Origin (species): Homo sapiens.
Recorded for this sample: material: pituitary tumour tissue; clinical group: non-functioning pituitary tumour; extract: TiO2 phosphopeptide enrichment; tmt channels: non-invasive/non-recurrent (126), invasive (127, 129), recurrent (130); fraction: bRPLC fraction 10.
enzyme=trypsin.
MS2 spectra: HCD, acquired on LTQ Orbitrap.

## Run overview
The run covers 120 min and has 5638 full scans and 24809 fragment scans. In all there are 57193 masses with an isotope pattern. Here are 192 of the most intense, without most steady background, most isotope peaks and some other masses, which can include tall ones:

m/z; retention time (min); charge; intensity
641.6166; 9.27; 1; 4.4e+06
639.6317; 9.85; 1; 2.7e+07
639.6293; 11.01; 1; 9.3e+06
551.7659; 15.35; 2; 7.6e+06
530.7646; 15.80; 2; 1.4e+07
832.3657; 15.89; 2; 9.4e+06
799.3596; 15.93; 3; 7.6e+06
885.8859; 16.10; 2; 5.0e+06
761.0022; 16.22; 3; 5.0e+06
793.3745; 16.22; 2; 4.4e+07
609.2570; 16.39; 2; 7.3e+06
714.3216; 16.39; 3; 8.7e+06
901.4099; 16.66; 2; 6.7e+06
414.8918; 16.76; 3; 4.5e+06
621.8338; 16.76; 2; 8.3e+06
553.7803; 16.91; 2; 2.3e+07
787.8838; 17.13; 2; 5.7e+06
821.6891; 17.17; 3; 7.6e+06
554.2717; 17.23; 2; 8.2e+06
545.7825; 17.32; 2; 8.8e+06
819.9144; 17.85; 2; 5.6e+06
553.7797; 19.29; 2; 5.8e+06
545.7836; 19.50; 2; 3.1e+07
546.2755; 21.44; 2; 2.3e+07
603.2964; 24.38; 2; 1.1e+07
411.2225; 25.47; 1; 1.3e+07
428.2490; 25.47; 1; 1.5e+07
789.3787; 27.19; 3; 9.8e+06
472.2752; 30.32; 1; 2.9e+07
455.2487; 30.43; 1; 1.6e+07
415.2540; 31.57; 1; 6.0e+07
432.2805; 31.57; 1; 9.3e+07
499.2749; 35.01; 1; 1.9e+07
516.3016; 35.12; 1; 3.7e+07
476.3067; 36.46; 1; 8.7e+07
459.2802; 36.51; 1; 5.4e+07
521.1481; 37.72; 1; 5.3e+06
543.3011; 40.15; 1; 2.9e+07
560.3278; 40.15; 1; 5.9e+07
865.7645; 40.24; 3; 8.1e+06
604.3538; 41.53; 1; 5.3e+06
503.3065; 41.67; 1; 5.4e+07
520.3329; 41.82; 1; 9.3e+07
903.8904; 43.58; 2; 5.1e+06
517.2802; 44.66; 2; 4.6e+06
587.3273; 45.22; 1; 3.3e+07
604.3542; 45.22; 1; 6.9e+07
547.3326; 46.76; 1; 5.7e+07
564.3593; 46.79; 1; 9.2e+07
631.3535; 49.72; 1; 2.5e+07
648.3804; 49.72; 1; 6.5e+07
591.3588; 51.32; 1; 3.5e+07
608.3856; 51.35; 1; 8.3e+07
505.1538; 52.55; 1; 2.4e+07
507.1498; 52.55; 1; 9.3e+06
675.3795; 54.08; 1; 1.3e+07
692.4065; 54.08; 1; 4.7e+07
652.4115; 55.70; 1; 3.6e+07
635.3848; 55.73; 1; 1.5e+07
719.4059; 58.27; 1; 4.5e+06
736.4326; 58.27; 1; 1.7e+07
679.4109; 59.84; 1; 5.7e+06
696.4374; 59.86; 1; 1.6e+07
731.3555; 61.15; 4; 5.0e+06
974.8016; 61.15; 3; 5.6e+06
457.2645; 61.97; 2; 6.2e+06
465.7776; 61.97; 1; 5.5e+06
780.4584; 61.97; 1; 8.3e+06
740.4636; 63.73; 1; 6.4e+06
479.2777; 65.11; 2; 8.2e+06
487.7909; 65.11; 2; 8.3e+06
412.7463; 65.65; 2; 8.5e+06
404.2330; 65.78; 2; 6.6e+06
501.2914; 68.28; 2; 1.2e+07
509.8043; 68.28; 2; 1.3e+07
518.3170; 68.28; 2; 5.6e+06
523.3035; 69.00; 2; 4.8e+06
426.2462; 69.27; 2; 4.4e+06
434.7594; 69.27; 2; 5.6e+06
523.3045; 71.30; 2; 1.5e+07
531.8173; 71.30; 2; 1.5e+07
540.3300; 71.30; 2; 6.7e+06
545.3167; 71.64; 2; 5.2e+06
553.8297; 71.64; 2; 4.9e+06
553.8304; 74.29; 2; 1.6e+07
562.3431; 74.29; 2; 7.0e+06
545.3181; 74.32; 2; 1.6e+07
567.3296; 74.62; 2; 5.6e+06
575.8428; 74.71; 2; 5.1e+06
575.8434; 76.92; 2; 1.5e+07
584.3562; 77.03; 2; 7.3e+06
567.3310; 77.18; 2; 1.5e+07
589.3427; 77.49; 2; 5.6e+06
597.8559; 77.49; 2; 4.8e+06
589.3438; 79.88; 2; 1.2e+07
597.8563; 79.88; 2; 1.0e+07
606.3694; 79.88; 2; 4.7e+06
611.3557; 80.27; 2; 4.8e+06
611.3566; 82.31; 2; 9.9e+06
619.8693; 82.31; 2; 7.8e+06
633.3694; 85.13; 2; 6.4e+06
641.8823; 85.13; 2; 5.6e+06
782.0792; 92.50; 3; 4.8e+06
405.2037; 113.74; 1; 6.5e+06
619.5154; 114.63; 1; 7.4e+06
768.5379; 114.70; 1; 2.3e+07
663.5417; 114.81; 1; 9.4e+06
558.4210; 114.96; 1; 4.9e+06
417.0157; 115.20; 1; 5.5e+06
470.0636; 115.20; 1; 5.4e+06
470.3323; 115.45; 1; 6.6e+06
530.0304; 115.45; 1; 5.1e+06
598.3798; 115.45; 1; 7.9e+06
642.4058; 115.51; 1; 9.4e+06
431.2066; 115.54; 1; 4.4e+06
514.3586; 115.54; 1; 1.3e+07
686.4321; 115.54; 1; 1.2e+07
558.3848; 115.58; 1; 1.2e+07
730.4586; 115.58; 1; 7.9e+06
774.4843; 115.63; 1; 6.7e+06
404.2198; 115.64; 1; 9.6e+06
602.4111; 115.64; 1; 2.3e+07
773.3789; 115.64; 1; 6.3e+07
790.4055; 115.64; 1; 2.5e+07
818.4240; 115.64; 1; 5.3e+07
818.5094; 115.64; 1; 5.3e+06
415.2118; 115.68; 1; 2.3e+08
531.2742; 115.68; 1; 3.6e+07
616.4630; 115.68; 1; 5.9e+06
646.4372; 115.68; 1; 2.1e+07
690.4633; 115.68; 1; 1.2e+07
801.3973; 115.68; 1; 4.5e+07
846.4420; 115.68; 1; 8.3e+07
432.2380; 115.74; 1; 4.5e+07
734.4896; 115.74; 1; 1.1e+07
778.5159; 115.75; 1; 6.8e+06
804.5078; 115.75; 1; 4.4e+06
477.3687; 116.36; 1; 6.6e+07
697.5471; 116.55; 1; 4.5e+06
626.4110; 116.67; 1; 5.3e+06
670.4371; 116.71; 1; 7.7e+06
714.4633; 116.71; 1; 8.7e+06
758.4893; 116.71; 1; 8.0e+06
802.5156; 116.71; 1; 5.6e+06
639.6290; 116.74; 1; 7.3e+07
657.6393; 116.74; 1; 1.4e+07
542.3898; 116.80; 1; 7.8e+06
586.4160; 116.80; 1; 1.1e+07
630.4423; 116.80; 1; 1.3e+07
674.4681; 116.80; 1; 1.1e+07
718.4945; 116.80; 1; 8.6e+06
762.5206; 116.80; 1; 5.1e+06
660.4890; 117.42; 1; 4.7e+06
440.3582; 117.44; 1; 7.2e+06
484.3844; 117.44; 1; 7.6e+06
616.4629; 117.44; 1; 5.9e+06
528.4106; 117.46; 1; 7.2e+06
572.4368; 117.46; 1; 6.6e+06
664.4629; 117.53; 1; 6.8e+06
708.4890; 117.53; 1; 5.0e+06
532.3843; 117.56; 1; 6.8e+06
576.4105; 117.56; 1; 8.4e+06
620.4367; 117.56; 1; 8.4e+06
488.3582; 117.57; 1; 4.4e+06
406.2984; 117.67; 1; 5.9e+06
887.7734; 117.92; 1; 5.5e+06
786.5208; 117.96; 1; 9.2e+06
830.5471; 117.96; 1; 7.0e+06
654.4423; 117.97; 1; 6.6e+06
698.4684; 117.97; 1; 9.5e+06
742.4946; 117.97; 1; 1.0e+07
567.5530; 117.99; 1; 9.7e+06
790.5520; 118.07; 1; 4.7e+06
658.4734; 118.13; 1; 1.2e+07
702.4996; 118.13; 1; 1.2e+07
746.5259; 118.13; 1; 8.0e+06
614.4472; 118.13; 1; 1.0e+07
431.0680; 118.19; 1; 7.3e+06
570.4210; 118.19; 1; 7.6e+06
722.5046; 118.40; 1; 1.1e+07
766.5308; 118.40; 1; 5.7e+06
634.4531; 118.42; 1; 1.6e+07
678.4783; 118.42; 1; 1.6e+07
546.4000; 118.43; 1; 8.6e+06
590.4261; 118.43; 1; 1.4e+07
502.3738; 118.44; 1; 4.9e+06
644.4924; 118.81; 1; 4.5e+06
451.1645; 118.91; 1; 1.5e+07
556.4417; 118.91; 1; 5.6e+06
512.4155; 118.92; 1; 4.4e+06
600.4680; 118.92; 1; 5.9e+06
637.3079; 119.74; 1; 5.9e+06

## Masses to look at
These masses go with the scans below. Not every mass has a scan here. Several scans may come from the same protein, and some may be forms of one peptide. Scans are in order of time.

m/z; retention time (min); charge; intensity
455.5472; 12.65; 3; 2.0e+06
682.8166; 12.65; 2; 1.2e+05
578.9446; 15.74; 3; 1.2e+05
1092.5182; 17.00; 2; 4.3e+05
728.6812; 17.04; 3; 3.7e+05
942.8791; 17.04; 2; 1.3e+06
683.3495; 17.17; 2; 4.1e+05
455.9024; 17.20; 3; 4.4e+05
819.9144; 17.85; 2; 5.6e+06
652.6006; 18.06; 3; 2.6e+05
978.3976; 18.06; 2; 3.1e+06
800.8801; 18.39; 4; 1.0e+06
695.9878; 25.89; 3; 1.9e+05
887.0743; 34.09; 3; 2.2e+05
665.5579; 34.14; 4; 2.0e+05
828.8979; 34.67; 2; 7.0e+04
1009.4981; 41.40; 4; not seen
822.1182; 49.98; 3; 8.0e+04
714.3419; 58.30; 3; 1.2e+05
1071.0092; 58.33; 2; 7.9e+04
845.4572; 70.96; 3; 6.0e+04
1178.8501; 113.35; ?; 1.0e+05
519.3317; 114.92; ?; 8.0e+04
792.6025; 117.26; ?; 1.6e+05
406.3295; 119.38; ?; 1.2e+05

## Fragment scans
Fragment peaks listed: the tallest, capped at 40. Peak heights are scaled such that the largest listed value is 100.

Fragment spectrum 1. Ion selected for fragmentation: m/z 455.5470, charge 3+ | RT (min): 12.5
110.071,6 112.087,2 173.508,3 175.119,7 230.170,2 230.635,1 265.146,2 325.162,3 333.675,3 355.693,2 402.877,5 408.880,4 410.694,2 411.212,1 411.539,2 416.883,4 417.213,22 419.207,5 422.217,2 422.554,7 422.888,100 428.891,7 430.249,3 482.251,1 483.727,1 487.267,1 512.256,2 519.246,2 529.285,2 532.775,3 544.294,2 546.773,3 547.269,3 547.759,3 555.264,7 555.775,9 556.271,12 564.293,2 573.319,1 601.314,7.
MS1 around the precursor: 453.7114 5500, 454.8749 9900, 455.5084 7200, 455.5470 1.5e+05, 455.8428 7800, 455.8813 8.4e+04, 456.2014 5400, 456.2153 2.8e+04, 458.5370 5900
Top hit: [+229.1629]-AEGGGHS[+79.9663]RER
Assignment confidence: very strong, 99%
Alternatives: none
Protein: Secretogranin-1 (CHGB, P05060)
Labelled peaks:
  110.071 imm H
  112.087 imm R-17
  175.119 y1
  230.170 intact tag
  230.635 y3^2
  265.146 y4-98^2
  333.675 y5-98^2
  419.207 y8-98^2
  422.888 prec-98^3
  430.249 b2
  482.251 b8-98^2
  483.727 y9-98^2
  487.267 b3
  529.285 y4-98
  544.294 b4
  546.773 b9-98^2
  573.319 a5
  601.314 b5

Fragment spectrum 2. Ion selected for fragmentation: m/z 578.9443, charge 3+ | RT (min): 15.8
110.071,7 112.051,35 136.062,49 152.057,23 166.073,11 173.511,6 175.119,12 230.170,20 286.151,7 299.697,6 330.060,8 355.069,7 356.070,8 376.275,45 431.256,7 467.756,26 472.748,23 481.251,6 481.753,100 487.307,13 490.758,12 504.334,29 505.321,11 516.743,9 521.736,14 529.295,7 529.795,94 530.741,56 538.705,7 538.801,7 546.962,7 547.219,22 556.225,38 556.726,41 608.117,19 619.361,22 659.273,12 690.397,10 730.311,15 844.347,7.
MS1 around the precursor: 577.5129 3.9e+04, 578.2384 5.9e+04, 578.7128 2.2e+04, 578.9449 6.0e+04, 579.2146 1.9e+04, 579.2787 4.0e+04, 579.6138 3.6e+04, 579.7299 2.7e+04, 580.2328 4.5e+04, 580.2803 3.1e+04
Top hit: RDDNSAANNSANEK[+229.1629]
Assignment confidence: very strong, 99%
Alternatives: none
Protein: Eukaryotic translation initiation factor 4 gamma 2 (EIF4G2, P78344)
Labelled peaks:
  230.170 intact tag
  376.275 y1
  487.307 y2-18
  505.321 y2
  619.361 y3
  659.273 b6
  690.397 y4
  730.311 b7
  844.347 b8

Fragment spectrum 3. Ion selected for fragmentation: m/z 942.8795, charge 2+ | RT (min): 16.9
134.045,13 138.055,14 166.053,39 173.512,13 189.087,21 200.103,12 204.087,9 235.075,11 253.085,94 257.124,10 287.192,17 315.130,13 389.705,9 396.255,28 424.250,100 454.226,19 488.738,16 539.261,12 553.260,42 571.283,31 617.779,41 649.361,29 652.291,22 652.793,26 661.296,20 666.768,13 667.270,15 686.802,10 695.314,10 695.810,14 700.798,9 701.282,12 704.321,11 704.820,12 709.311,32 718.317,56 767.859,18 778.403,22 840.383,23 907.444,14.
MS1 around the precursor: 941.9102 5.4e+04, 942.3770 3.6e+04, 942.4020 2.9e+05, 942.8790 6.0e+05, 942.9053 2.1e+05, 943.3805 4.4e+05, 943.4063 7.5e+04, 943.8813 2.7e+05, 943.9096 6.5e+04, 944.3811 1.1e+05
Top hit: [+229.1629]-GHPQEES[+79.9663]EESNVSM[+15.9949]
Assignment confidence: very strong, 99%
Alternatives: none
Protein: Secretogranin-1 (CHGB, P05060)
Labelled peaks:
  166.053 y1
  189.087 y2-64
  235.075 y2-18
  253.085 y2
  287.192 b1
  396.255 a2
  424.250 b2
  488.738 b7-98^2
  553.260 b8-98^2
  617.779 b9-98^2
  649.361 b4
  661.296 b10-98^2
  666.768 b9^2
  667.270 b9^2 isotope
  701.282 b10-18^2
  718.317 b11-98^2
  767.859 b12-98^2
  778.403 b5
  907.444 b6

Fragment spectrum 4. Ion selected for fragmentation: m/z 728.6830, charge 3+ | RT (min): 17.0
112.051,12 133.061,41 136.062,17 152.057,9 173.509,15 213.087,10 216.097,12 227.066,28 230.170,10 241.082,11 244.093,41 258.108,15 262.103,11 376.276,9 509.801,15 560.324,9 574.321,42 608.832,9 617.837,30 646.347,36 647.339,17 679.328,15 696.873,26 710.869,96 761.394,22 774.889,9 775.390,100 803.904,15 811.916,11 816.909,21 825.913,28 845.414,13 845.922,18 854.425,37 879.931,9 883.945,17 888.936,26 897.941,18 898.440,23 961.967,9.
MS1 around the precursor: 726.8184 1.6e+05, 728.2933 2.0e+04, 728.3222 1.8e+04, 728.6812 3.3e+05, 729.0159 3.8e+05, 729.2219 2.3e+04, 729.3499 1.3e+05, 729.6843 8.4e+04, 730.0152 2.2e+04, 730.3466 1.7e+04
Top hit: [+229.1629]-EK[+229.1629]SSQESGEETGSQEN
Assignment confidence: very strong, 99%
Alternatives: none
Protein: Secretogranin-1 (CHGB, P05060)
Labelled peaks:
  133.061 y1
  216.097 SQ internal
  230.170 intact tag
  244.093 y2-18
  258.108 QE internal
  262.103 y2
  509.801 b5^2
  574.321 b6^2
  608.832 b7-18^2
  617.837 b7^2
  646.347 b8^2
  710.869 b9^2
  775.390 b10^2
  816.909 b11-18^2
  825.913 b11^2
  845.414 b12-18^2
  845.922 b12-18^2 isotope
  854.425 b12^2
  888.936 b13-18^2
  897.941 b13^2
  898.440 b13^2 isotope
  961.967 b14^2

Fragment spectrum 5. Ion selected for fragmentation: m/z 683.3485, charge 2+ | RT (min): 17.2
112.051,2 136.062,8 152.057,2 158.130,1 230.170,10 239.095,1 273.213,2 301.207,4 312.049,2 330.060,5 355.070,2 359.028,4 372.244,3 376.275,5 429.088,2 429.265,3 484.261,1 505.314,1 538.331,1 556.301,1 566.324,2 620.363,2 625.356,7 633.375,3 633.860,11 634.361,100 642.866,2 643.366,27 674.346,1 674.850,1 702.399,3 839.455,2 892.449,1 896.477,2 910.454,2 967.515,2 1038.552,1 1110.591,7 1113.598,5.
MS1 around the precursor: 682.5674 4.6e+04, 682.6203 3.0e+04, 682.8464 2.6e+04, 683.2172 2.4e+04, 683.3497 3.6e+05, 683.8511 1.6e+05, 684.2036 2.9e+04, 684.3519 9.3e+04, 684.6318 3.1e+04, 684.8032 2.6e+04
Top hit: [+229.1629]-AAGHS[+79.9663]QEK[+229.1629]
Assignment confidence: very strong, 99%
Alternatives: none
Protein: Secretogranin-1 (CHGB, P05060)
Labelled peaks:
  230.170 intact tag
  273.213 a1
  301.207 b1
  372.244 b2
  376.275 y1
  429.265 b3
  484.261 y7-98^2
  505.314 y2
  538.331 a4
  566.324 b4
  633.375 y3
  634.361 prec-98^2
  674.346 prec-18^2
  674.850 prec-18^2 isotope
  702.399 y4-98
  839.455 y5-98
  892.449 b7-98
  896.477 y6-98
  967.515 y7-98

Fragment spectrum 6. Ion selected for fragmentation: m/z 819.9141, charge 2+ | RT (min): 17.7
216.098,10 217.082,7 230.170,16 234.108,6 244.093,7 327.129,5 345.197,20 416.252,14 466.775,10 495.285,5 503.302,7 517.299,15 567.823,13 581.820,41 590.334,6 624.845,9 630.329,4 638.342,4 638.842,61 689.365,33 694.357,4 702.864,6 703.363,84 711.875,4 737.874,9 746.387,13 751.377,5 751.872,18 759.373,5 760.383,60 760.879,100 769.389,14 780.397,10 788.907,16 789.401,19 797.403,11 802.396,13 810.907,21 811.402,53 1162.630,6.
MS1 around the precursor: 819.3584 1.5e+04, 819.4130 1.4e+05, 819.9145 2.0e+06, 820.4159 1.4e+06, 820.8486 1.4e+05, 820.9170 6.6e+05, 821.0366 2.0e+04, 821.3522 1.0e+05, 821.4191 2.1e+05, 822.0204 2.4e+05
Top hit: [+229.1629]-DK[+229.1629]ETTENENT
Assignment confidence: very strong, 99%
Alternatives: none
Protein: Secretogranin-1 (CHGB, P05060)
Labelled peaks:
  216.098 y2-18
  217.082 y2-17
  230.170 intact tag
  234.108 y2
  244.093 EN internal
  345.197 b1
  517.299 b5^2
  581.820 b6^2
  630.329 b7-17^2
  638.842 b7^2
  694.357 b8-18^2
  703.363 b8^2
  751.377 b9-18^2
  751.872 b9-17^2
  760.383 b9^2
  760.879 b9^2 isotope
  810.907 prec-18^2
  811.402 prec-17^2
  1162.630 b6

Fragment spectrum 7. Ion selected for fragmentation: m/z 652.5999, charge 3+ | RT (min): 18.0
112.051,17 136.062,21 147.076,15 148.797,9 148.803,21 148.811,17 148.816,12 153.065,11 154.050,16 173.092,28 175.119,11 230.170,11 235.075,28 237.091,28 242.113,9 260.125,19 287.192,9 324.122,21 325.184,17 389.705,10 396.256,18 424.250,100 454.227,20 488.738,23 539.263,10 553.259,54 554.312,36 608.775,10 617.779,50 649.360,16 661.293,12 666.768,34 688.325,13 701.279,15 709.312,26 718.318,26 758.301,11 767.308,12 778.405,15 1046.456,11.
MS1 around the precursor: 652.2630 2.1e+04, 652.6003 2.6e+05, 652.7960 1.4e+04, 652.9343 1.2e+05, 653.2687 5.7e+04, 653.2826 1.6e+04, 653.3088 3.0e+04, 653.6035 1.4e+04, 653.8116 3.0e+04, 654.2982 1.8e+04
Compared with scan 3, the neutral mass is about 71.03 Da heavier. Shared peaks include scan 3's b1, b2, b4, b5 and b9^2. Moved by the same mass: scan 3's y1 to 237.091 (y2 here), y2 to 324.122 (y3 here).
Top hit: [+229.1629]-GHPQEES[+79.9663]EESNVSM[+15.9949]A
Assignment confidence: very strong, 99%
Alternatives: none
Protein: Secretogranin-1 (CHGB, P05060)
Labelled peaks:
  173.092 y2-64
  230.170 intact tag
  235.075 SM[+15.9949] internal
  237.091 y2
  260.125 y3-64
  287.192 b1
  324.122 y3
  325.184 b4^2
  389.705 b5^2
  396.256 a2
  424.250 b2
  454.227 b6^2
  488.738 b7-98^2
  553.259 b8-98^2
  617.779 b9-98^2
  649.360 b4
  661.293 b10-98^2
  666.768 b9^2
  701.279 b10-18^2
  718.318 b11-98^2
  758.301 b11-18^2
  767.308 b11^2
  778.405 b5

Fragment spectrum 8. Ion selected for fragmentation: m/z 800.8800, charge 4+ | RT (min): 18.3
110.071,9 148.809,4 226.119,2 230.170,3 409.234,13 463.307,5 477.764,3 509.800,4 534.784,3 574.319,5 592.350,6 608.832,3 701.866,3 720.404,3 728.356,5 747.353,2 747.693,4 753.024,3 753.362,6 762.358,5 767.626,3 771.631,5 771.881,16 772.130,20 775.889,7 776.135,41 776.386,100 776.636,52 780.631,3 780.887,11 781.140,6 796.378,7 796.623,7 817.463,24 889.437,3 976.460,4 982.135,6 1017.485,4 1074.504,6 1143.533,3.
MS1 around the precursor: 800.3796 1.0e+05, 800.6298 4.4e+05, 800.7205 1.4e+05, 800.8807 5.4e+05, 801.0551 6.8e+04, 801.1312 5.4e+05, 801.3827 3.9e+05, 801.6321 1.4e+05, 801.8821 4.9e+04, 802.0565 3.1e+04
Top hit: [+229.1629]-EK[+229.1629]SSQES[+79.9663]GEETGSQENHPQESK[+229.1629] with an M+1 precursor
Assignment confidence: strong, 85%
Alternatives: something else - very weak, 15%
Protein: Secretogranin-1 (CHGB, P05060)
Labelled peaks:
  110.071 imm H
  230.170 intact tag
  409.234 y5^2
  463.307 y2
  477.764 y6^2
  509.800 b5^2
  534.784 y7^2
  574.319 b6^2
  592.350 y3
  608.832 b7-98^2
  701.866 b9-98^2
  720.404 y4
  776.135 prec-98^4
  776.386 prec-98^4 isotope
  776.636 prec-98^4 2nd isotope
  796.378 prec-17^4
  796.623 prec-17^4 isotope
  817.463 y5
  1017.485 b15-98^2
  1074.504 b16-98^2

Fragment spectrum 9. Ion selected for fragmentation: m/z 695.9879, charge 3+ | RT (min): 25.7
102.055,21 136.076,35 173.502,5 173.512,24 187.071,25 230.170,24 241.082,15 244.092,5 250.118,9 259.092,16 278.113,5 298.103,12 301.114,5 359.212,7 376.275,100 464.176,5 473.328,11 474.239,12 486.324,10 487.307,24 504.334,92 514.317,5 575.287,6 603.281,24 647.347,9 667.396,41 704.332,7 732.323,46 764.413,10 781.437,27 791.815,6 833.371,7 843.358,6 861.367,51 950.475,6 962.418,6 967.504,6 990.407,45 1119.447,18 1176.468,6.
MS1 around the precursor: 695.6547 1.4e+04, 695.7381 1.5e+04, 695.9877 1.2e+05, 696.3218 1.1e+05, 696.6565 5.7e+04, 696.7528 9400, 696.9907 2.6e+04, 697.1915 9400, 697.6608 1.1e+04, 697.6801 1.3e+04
Top hit: [+229.1629]-EDEEEEEGENYQK[+229.1629]
Assignment confidence: very strong, 99%
Alternatives: none
Protein: Secretogranin-1 (CHGB, P05060)
Labelled peaks:
  102.055 imm E
  136.076 imm Y
  187.071 EG internal
  230.170 intact tag
  241.082 EE-18 internal
  244.092 EN internal
  250.118 NY-28 internal
  259.092 EE internal
  278.113 NY internal
  301.114 GEN internal
  359.212 b1
  376.275 y1
  464.176 GENY internal
  474.239 b2
  486.324 y2-18
  487.307 y2-17
  504.334 y2
  575.287 a3
  603.281 b3
  667.396 y3
  704.332 a4
  732.323 b4
  764.413 y4-17
  781.437 y4
  833.371 a5
  843.358 b5-18
  861.367 b5
  950.475 y6-17
  962.418 a6
  967.504 y6
  990.407 b6
  1119.447 b7
  1176.468 b8

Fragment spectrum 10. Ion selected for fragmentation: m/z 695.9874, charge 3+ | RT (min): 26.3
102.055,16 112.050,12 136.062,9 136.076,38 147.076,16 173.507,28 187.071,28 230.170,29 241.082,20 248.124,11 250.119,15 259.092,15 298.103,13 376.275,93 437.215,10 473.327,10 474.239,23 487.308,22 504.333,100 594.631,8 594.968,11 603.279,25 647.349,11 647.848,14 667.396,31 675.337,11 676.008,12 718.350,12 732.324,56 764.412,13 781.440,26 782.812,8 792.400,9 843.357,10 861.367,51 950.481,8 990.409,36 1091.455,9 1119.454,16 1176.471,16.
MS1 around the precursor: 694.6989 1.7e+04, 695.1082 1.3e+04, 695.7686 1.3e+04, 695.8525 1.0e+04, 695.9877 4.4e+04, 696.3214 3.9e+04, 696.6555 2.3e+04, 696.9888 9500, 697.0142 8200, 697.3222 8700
Same precursor as scan 9. The peaks in common include scan 9's b5, b6, b7, b8, y1, y2, y3 and y4.
Top hit: [+229.1629]-EDEEEEEGENYQK[+229.1629]
Assignment confidence: very strong, 99%
Alternatives: none
Protein: Secretogranin-1 (CHGB, P05060)
Labelled peaks:
  102.055 imm E
  136.076 imm Y
  187.071 EG internal
  230.170 intact tag
  241.082 EE-18 internal
  259.092 EE internal
  376.275 y1
  474.239 b2
  487.308 y2-17
  504.333 y2
  603.279 b3
  667.396 y3
  732.324 b4
  764.412 y4-17
  781.440 y4
  843.357 b5-18
  861.367 b5
  950.481 y6-17
  990.409 b6
  1091.455 a7
  1119.454 b7
  1176.471 b8

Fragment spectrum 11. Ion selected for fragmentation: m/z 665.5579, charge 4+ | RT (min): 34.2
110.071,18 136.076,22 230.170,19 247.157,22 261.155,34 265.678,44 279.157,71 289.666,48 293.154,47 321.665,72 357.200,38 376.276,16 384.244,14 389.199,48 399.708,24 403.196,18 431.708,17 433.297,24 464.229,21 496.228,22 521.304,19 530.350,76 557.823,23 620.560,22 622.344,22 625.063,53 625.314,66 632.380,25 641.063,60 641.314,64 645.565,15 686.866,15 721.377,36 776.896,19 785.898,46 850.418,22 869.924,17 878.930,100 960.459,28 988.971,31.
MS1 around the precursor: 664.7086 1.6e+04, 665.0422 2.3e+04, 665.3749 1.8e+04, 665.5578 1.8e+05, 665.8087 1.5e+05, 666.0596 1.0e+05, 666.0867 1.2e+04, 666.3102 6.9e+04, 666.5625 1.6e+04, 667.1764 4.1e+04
Top hit: [+229.1629]-M[+15.9949]AHGYGEES[+79.9663]EEERGLEPGK[+229.1629]
Assignment confidence: very strong, 99%
Alternatives: none
Protein: Secretogranin-1 (CHGB, P05060)
Labelled peaks:
  110.071 imm H
  136.076 imm Y
  230.170 intact tag
  265.678 y3^2
  293.154 b3^2
  321.665 b4^2
  376.276 y1
  384.244 b2-64
  403.196 b5^2
  431.708 b6^2
  433.297 y2
  496.228 b7^2
  521.304 b3-64
  530.350 y3
  557.823 y8^2
  622.344 y9^2
  641.063 prec-98^4
  641.314 prec-98^4 isotope
  686.866 y10^2
  721.377 y11-98^2
  785.898 y12-98^2
  850.418 y13-98^2
  878.930 y14-98^2
  960.459 y15-98^2
  988.971 y16-98^2

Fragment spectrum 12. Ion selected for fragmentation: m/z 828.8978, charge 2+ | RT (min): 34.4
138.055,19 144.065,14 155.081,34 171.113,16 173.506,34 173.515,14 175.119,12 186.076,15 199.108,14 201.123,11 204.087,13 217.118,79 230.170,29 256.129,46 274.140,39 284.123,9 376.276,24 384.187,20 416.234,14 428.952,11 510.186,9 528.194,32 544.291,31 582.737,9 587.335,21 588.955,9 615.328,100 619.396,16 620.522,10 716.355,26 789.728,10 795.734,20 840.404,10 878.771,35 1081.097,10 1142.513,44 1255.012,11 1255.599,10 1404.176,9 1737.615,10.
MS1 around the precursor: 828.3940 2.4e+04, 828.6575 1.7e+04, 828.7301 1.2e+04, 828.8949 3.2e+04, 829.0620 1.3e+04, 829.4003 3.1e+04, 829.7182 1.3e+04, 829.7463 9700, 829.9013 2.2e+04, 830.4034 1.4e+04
Top hit: [+229.1629]-GEAGAPGEEDIQGPT
Assignment confidence: very strong, 99%
Alternatives: none
Protein: Secretogranin-1 (CHGB, P05060)
Labelled peaks:
  155.081 PG internal
  199.108 y2-18
  217.118 y2
  230.170 intact tag
  256.129 y3-18
  274.140 y3
  284.123 PGE internal
  384.187 y4-18
  416.234 b2
  528.194 PGEED internal
  544.291 b4
  587.335 a5
  615.328 b5
  1142.513 b10
  1255.599 b11

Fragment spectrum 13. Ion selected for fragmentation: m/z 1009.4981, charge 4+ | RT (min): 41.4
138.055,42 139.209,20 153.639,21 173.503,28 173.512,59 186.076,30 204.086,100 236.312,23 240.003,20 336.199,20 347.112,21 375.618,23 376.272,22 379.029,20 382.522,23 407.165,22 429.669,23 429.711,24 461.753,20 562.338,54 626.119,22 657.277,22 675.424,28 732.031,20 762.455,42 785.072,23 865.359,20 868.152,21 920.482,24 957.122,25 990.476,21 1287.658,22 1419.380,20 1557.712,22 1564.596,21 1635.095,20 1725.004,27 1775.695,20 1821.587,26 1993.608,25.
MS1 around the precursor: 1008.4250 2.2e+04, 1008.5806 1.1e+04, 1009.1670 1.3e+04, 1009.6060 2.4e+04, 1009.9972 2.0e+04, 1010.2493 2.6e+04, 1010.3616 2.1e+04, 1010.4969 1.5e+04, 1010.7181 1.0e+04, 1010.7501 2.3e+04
Top hit: [+229.1629]-SSQGGSLPSEEK[+229.1629]GHPQEESEESNVSM[+15.9949]ASLGEK[+229.1629]
Assignment confidence: weak, 60%
Alternatives: something else - weak, 40%
Protein: Secretogranin-1 (CHGB, P05060), if the peptide is right
Labelled peaks:
  376.272 y1
  562.338 y3
  675.424 y4
  732.031 b17^3
  762.455 y5
  920.482 b14^2
  957.122 b23^3

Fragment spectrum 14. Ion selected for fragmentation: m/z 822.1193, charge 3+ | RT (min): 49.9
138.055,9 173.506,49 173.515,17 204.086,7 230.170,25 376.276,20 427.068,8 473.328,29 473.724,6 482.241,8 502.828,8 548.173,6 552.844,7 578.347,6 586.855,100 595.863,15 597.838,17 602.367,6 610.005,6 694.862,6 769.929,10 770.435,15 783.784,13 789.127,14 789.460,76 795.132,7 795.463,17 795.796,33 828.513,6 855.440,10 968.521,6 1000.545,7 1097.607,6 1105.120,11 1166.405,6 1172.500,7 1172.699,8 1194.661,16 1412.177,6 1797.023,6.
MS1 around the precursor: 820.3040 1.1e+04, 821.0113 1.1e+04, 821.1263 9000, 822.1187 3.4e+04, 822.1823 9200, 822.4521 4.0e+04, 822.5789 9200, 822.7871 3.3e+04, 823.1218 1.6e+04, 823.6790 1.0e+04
Top hit: [+229.1629]-SISASK[+229.1629]AS[+79.9663]PPGDLQNPK[+229.1629]
Assignment confidence: weak, 45%
Alternatives: [+229.1629]-S[+79.9663]ISASK[+229.1629]ASPPGDLQNPK[+229.1629] - very weak, 20%; [+229.1629]-SIS[+79.9663]ASK[+229.1629]ASPPGDLQNPK[+229.1629] - very weak, 15%; [+229.1629]-SISAS[+79.9663]K[+229.1629]ASPPGDLQNPK[+229.1629] - very weak, 10%
Positional isomers that this scan does not fully resolve.
Protein: DNA fragmentation factor subunit alpha (DFFA, O00273)
Labelled peaks, assuming the first:
  230.170 intact tag
  376.276 y1
  473.328 y2
  586.855 b8-98^2
  597.838 y9^2
  769.929 b12-98^2
  770.435 b12-98^2 isotope
  789.460 prec-98^3
  828.513 y5
  1097.607 y8
  1172.699 b8-98
  1194.661 y9

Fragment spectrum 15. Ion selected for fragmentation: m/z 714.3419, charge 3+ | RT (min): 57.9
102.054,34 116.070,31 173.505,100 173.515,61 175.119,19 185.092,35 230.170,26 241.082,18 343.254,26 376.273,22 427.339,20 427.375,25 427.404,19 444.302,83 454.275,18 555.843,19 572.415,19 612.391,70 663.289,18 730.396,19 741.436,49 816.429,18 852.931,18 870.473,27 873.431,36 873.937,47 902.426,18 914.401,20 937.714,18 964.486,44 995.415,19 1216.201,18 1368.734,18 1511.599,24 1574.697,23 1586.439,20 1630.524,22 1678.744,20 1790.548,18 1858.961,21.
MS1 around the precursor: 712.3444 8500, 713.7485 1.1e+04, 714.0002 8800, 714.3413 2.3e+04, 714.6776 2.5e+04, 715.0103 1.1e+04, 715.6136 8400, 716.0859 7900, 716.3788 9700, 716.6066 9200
Top hit: [+229.1629]-LTPAEEENNSFQRLS[+79.9663]P
Assignment confidence: very strong, 99%
Alternatives: none
Protein: Metaxin-3 (MTX3, Q5HYI7)
Labelled peaks:
  102.054 imm E
  116.070 y1
  185.092 y2-98
  230.170 intact tag
  343.254 b1
  444.302 b2
  454.275 y4-98
  612.391 b4
  663.289 y5-17
  741.436 b5
  816.429 y7-98
  870.473 b6
  873.431 b13^2
  873.937 b13^2 isotope
  914.401 y7
  964.486 b15-98^2
  1511.599 y12-18
  1858.961 b14

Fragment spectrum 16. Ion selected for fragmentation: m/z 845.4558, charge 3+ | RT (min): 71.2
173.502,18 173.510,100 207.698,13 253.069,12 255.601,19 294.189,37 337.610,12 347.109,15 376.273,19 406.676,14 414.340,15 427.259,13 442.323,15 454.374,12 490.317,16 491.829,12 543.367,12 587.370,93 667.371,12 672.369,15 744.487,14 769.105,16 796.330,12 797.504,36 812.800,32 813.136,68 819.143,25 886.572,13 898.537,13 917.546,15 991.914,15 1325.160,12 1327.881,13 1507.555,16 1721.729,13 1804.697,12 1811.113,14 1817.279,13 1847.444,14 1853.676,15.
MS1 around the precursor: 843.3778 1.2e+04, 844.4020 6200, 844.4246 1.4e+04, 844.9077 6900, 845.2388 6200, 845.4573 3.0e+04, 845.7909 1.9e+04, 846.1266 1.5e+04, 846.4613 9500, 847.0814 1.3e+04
Top hit: [+229.1629]-TLVLSSSPTS[+79.9663]PTQEPLPGGK[+229.1629]
Assignment confidence: moderate, 65%
Alternatives: [+229.1629]-TLVLSSSPTSPT[+79.9663]QEPLPGGK[+229.1629] - very weak, 10%; [+229.1629]-TLVLSSSPT[+79.9663]SPTQEPLPGGK[+229.1629] - very weak, 5%; something else - very weak, 20%
Positional isomers that this scan does not fully resolve.
Protein: Rab-3A-interacting protein (RAB3IP, Q96QF0), if the peptide is right
Labelled peaks, assuming the first:
  294.189 y4^2
  376.273 y1
  490.317 y3
  543.367 b3
  587.370 y4
  797.504 y6
  812.800 prec-98^3
  813.136 prec-98^3 isotope
  917.546 b7

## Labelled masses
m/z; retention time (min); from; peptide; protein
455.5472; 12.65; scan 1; [+229.1629]-AEGGGHS[+79.9663]RER; CHGB
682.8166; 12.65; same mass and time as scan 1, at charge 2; [+229.1629]-AEGGGHS[+79.9663]RER; CHGB
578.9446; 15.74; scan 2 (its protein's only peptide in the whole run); RDDNSAANNSANEK[+229.1629]; EIF4G2 (rests on one peptide)
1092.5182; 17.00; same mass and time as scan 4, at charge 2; [+229.1629]-EK[+229.1629]SSQESGEETGSQEN; CHGB
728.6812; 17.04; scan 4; [+229.1629]-EK[+229.1629]SSQESGEETGSQEN; CHGB
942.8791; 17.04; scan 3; [+229.1629]-GHPQEES[+79.9663]EESNVSM[+15.9949]; CHGB
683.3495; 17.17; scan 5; [+229.1629]-AAGHS[+79.9663]QEK[+229.1629]; CHGB
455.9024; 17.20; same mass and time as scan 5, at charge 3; [+229.1629]-AAGHS[+79.9663]QEK[+229.1629]; CHGB
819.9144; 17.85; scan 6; [+229.1629]-DK[+229.1629]ETTENENT; CHGB
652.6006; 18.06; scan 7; [+229.1629]-GHPQEES[+79.9663]EESNVSM[+15.9949]A; CHGB
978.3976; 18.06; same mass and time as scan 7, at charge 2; [+229.1629]-GHPQEES[+79.9663]EESNVSM[+15.9949]A; CHGB
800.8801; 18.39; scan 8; [+229.1629]-EK[+229.1629]SSQES[+79.9663]GEETGSQENHPQESK[+229.1629] with an M+1 precursor; CHGB
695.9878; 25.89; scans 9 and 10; [+229.1629]-EDEEEEEGENYQK[+229.1629]; CHGB
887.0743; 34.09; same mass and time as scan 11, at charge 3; [+229.1629]-M[+15.9949]AHGYGEES[+79.9663]EEERGLEPGK[+229.1629]; CHGB
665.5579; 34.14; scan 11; [+229.1629]-M[+15.9949]AHGYGEES[+79.9663]EEERGLEPGK[+229.1629]; CHGB
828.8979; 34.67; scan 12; [+229.1629]-GEAGAPGEEDIQGPT; CHGB
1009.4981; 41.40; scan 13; [+229.1629]-SSQGGSLPSEEK[+229.1629]GHPQEESEESNVSM[+15.9949]ASLGEK[+229.1629] (uncertain); CHGB, if the peptide is right
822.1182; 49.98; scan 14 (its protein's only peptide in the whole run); [+229.1629]-SISASK[+229.1629]AS[+79.9663]PPGDLQNPK[+229.1629] (site uncertain); DFFA (rests on one peptide)
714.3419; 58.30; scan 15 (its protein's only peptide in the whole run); [+229.1629]-LTPAEEENNSFQRLS[+79.9663]P; MTX3 (rests on one peptide)
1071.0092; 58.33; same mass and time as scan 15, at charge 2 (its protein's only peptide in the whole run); [+229.1629]-LTPAEEENNSFQRLS[+79.9663]P; MTX3 (rests on one peptide)
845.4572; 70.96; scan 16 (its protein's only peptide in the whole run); [+229.1629]-TLVLSSSPTS[+79.9663]PTQEPLPGGK[+229.1629] (uncertain); RAB3IP, if the peptide is right (rests on one peptide)
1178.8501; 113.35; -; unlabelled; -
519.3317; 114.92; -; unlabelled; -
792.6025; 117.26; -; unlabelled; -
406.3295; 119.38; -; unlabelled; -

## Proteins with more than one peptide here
- Scans 1, 3, 4, 5, 6, 7, 8, 9, 10, 11 and 12: 10 peptides of Secretogranin-1 (CHGB, P05060). These scans cover residues 70-79, 102-116, 124-133, 163-175, 221-228, 233-254, 305-319 and 397-415 of its 677 residues. Scan 13 may belong here too.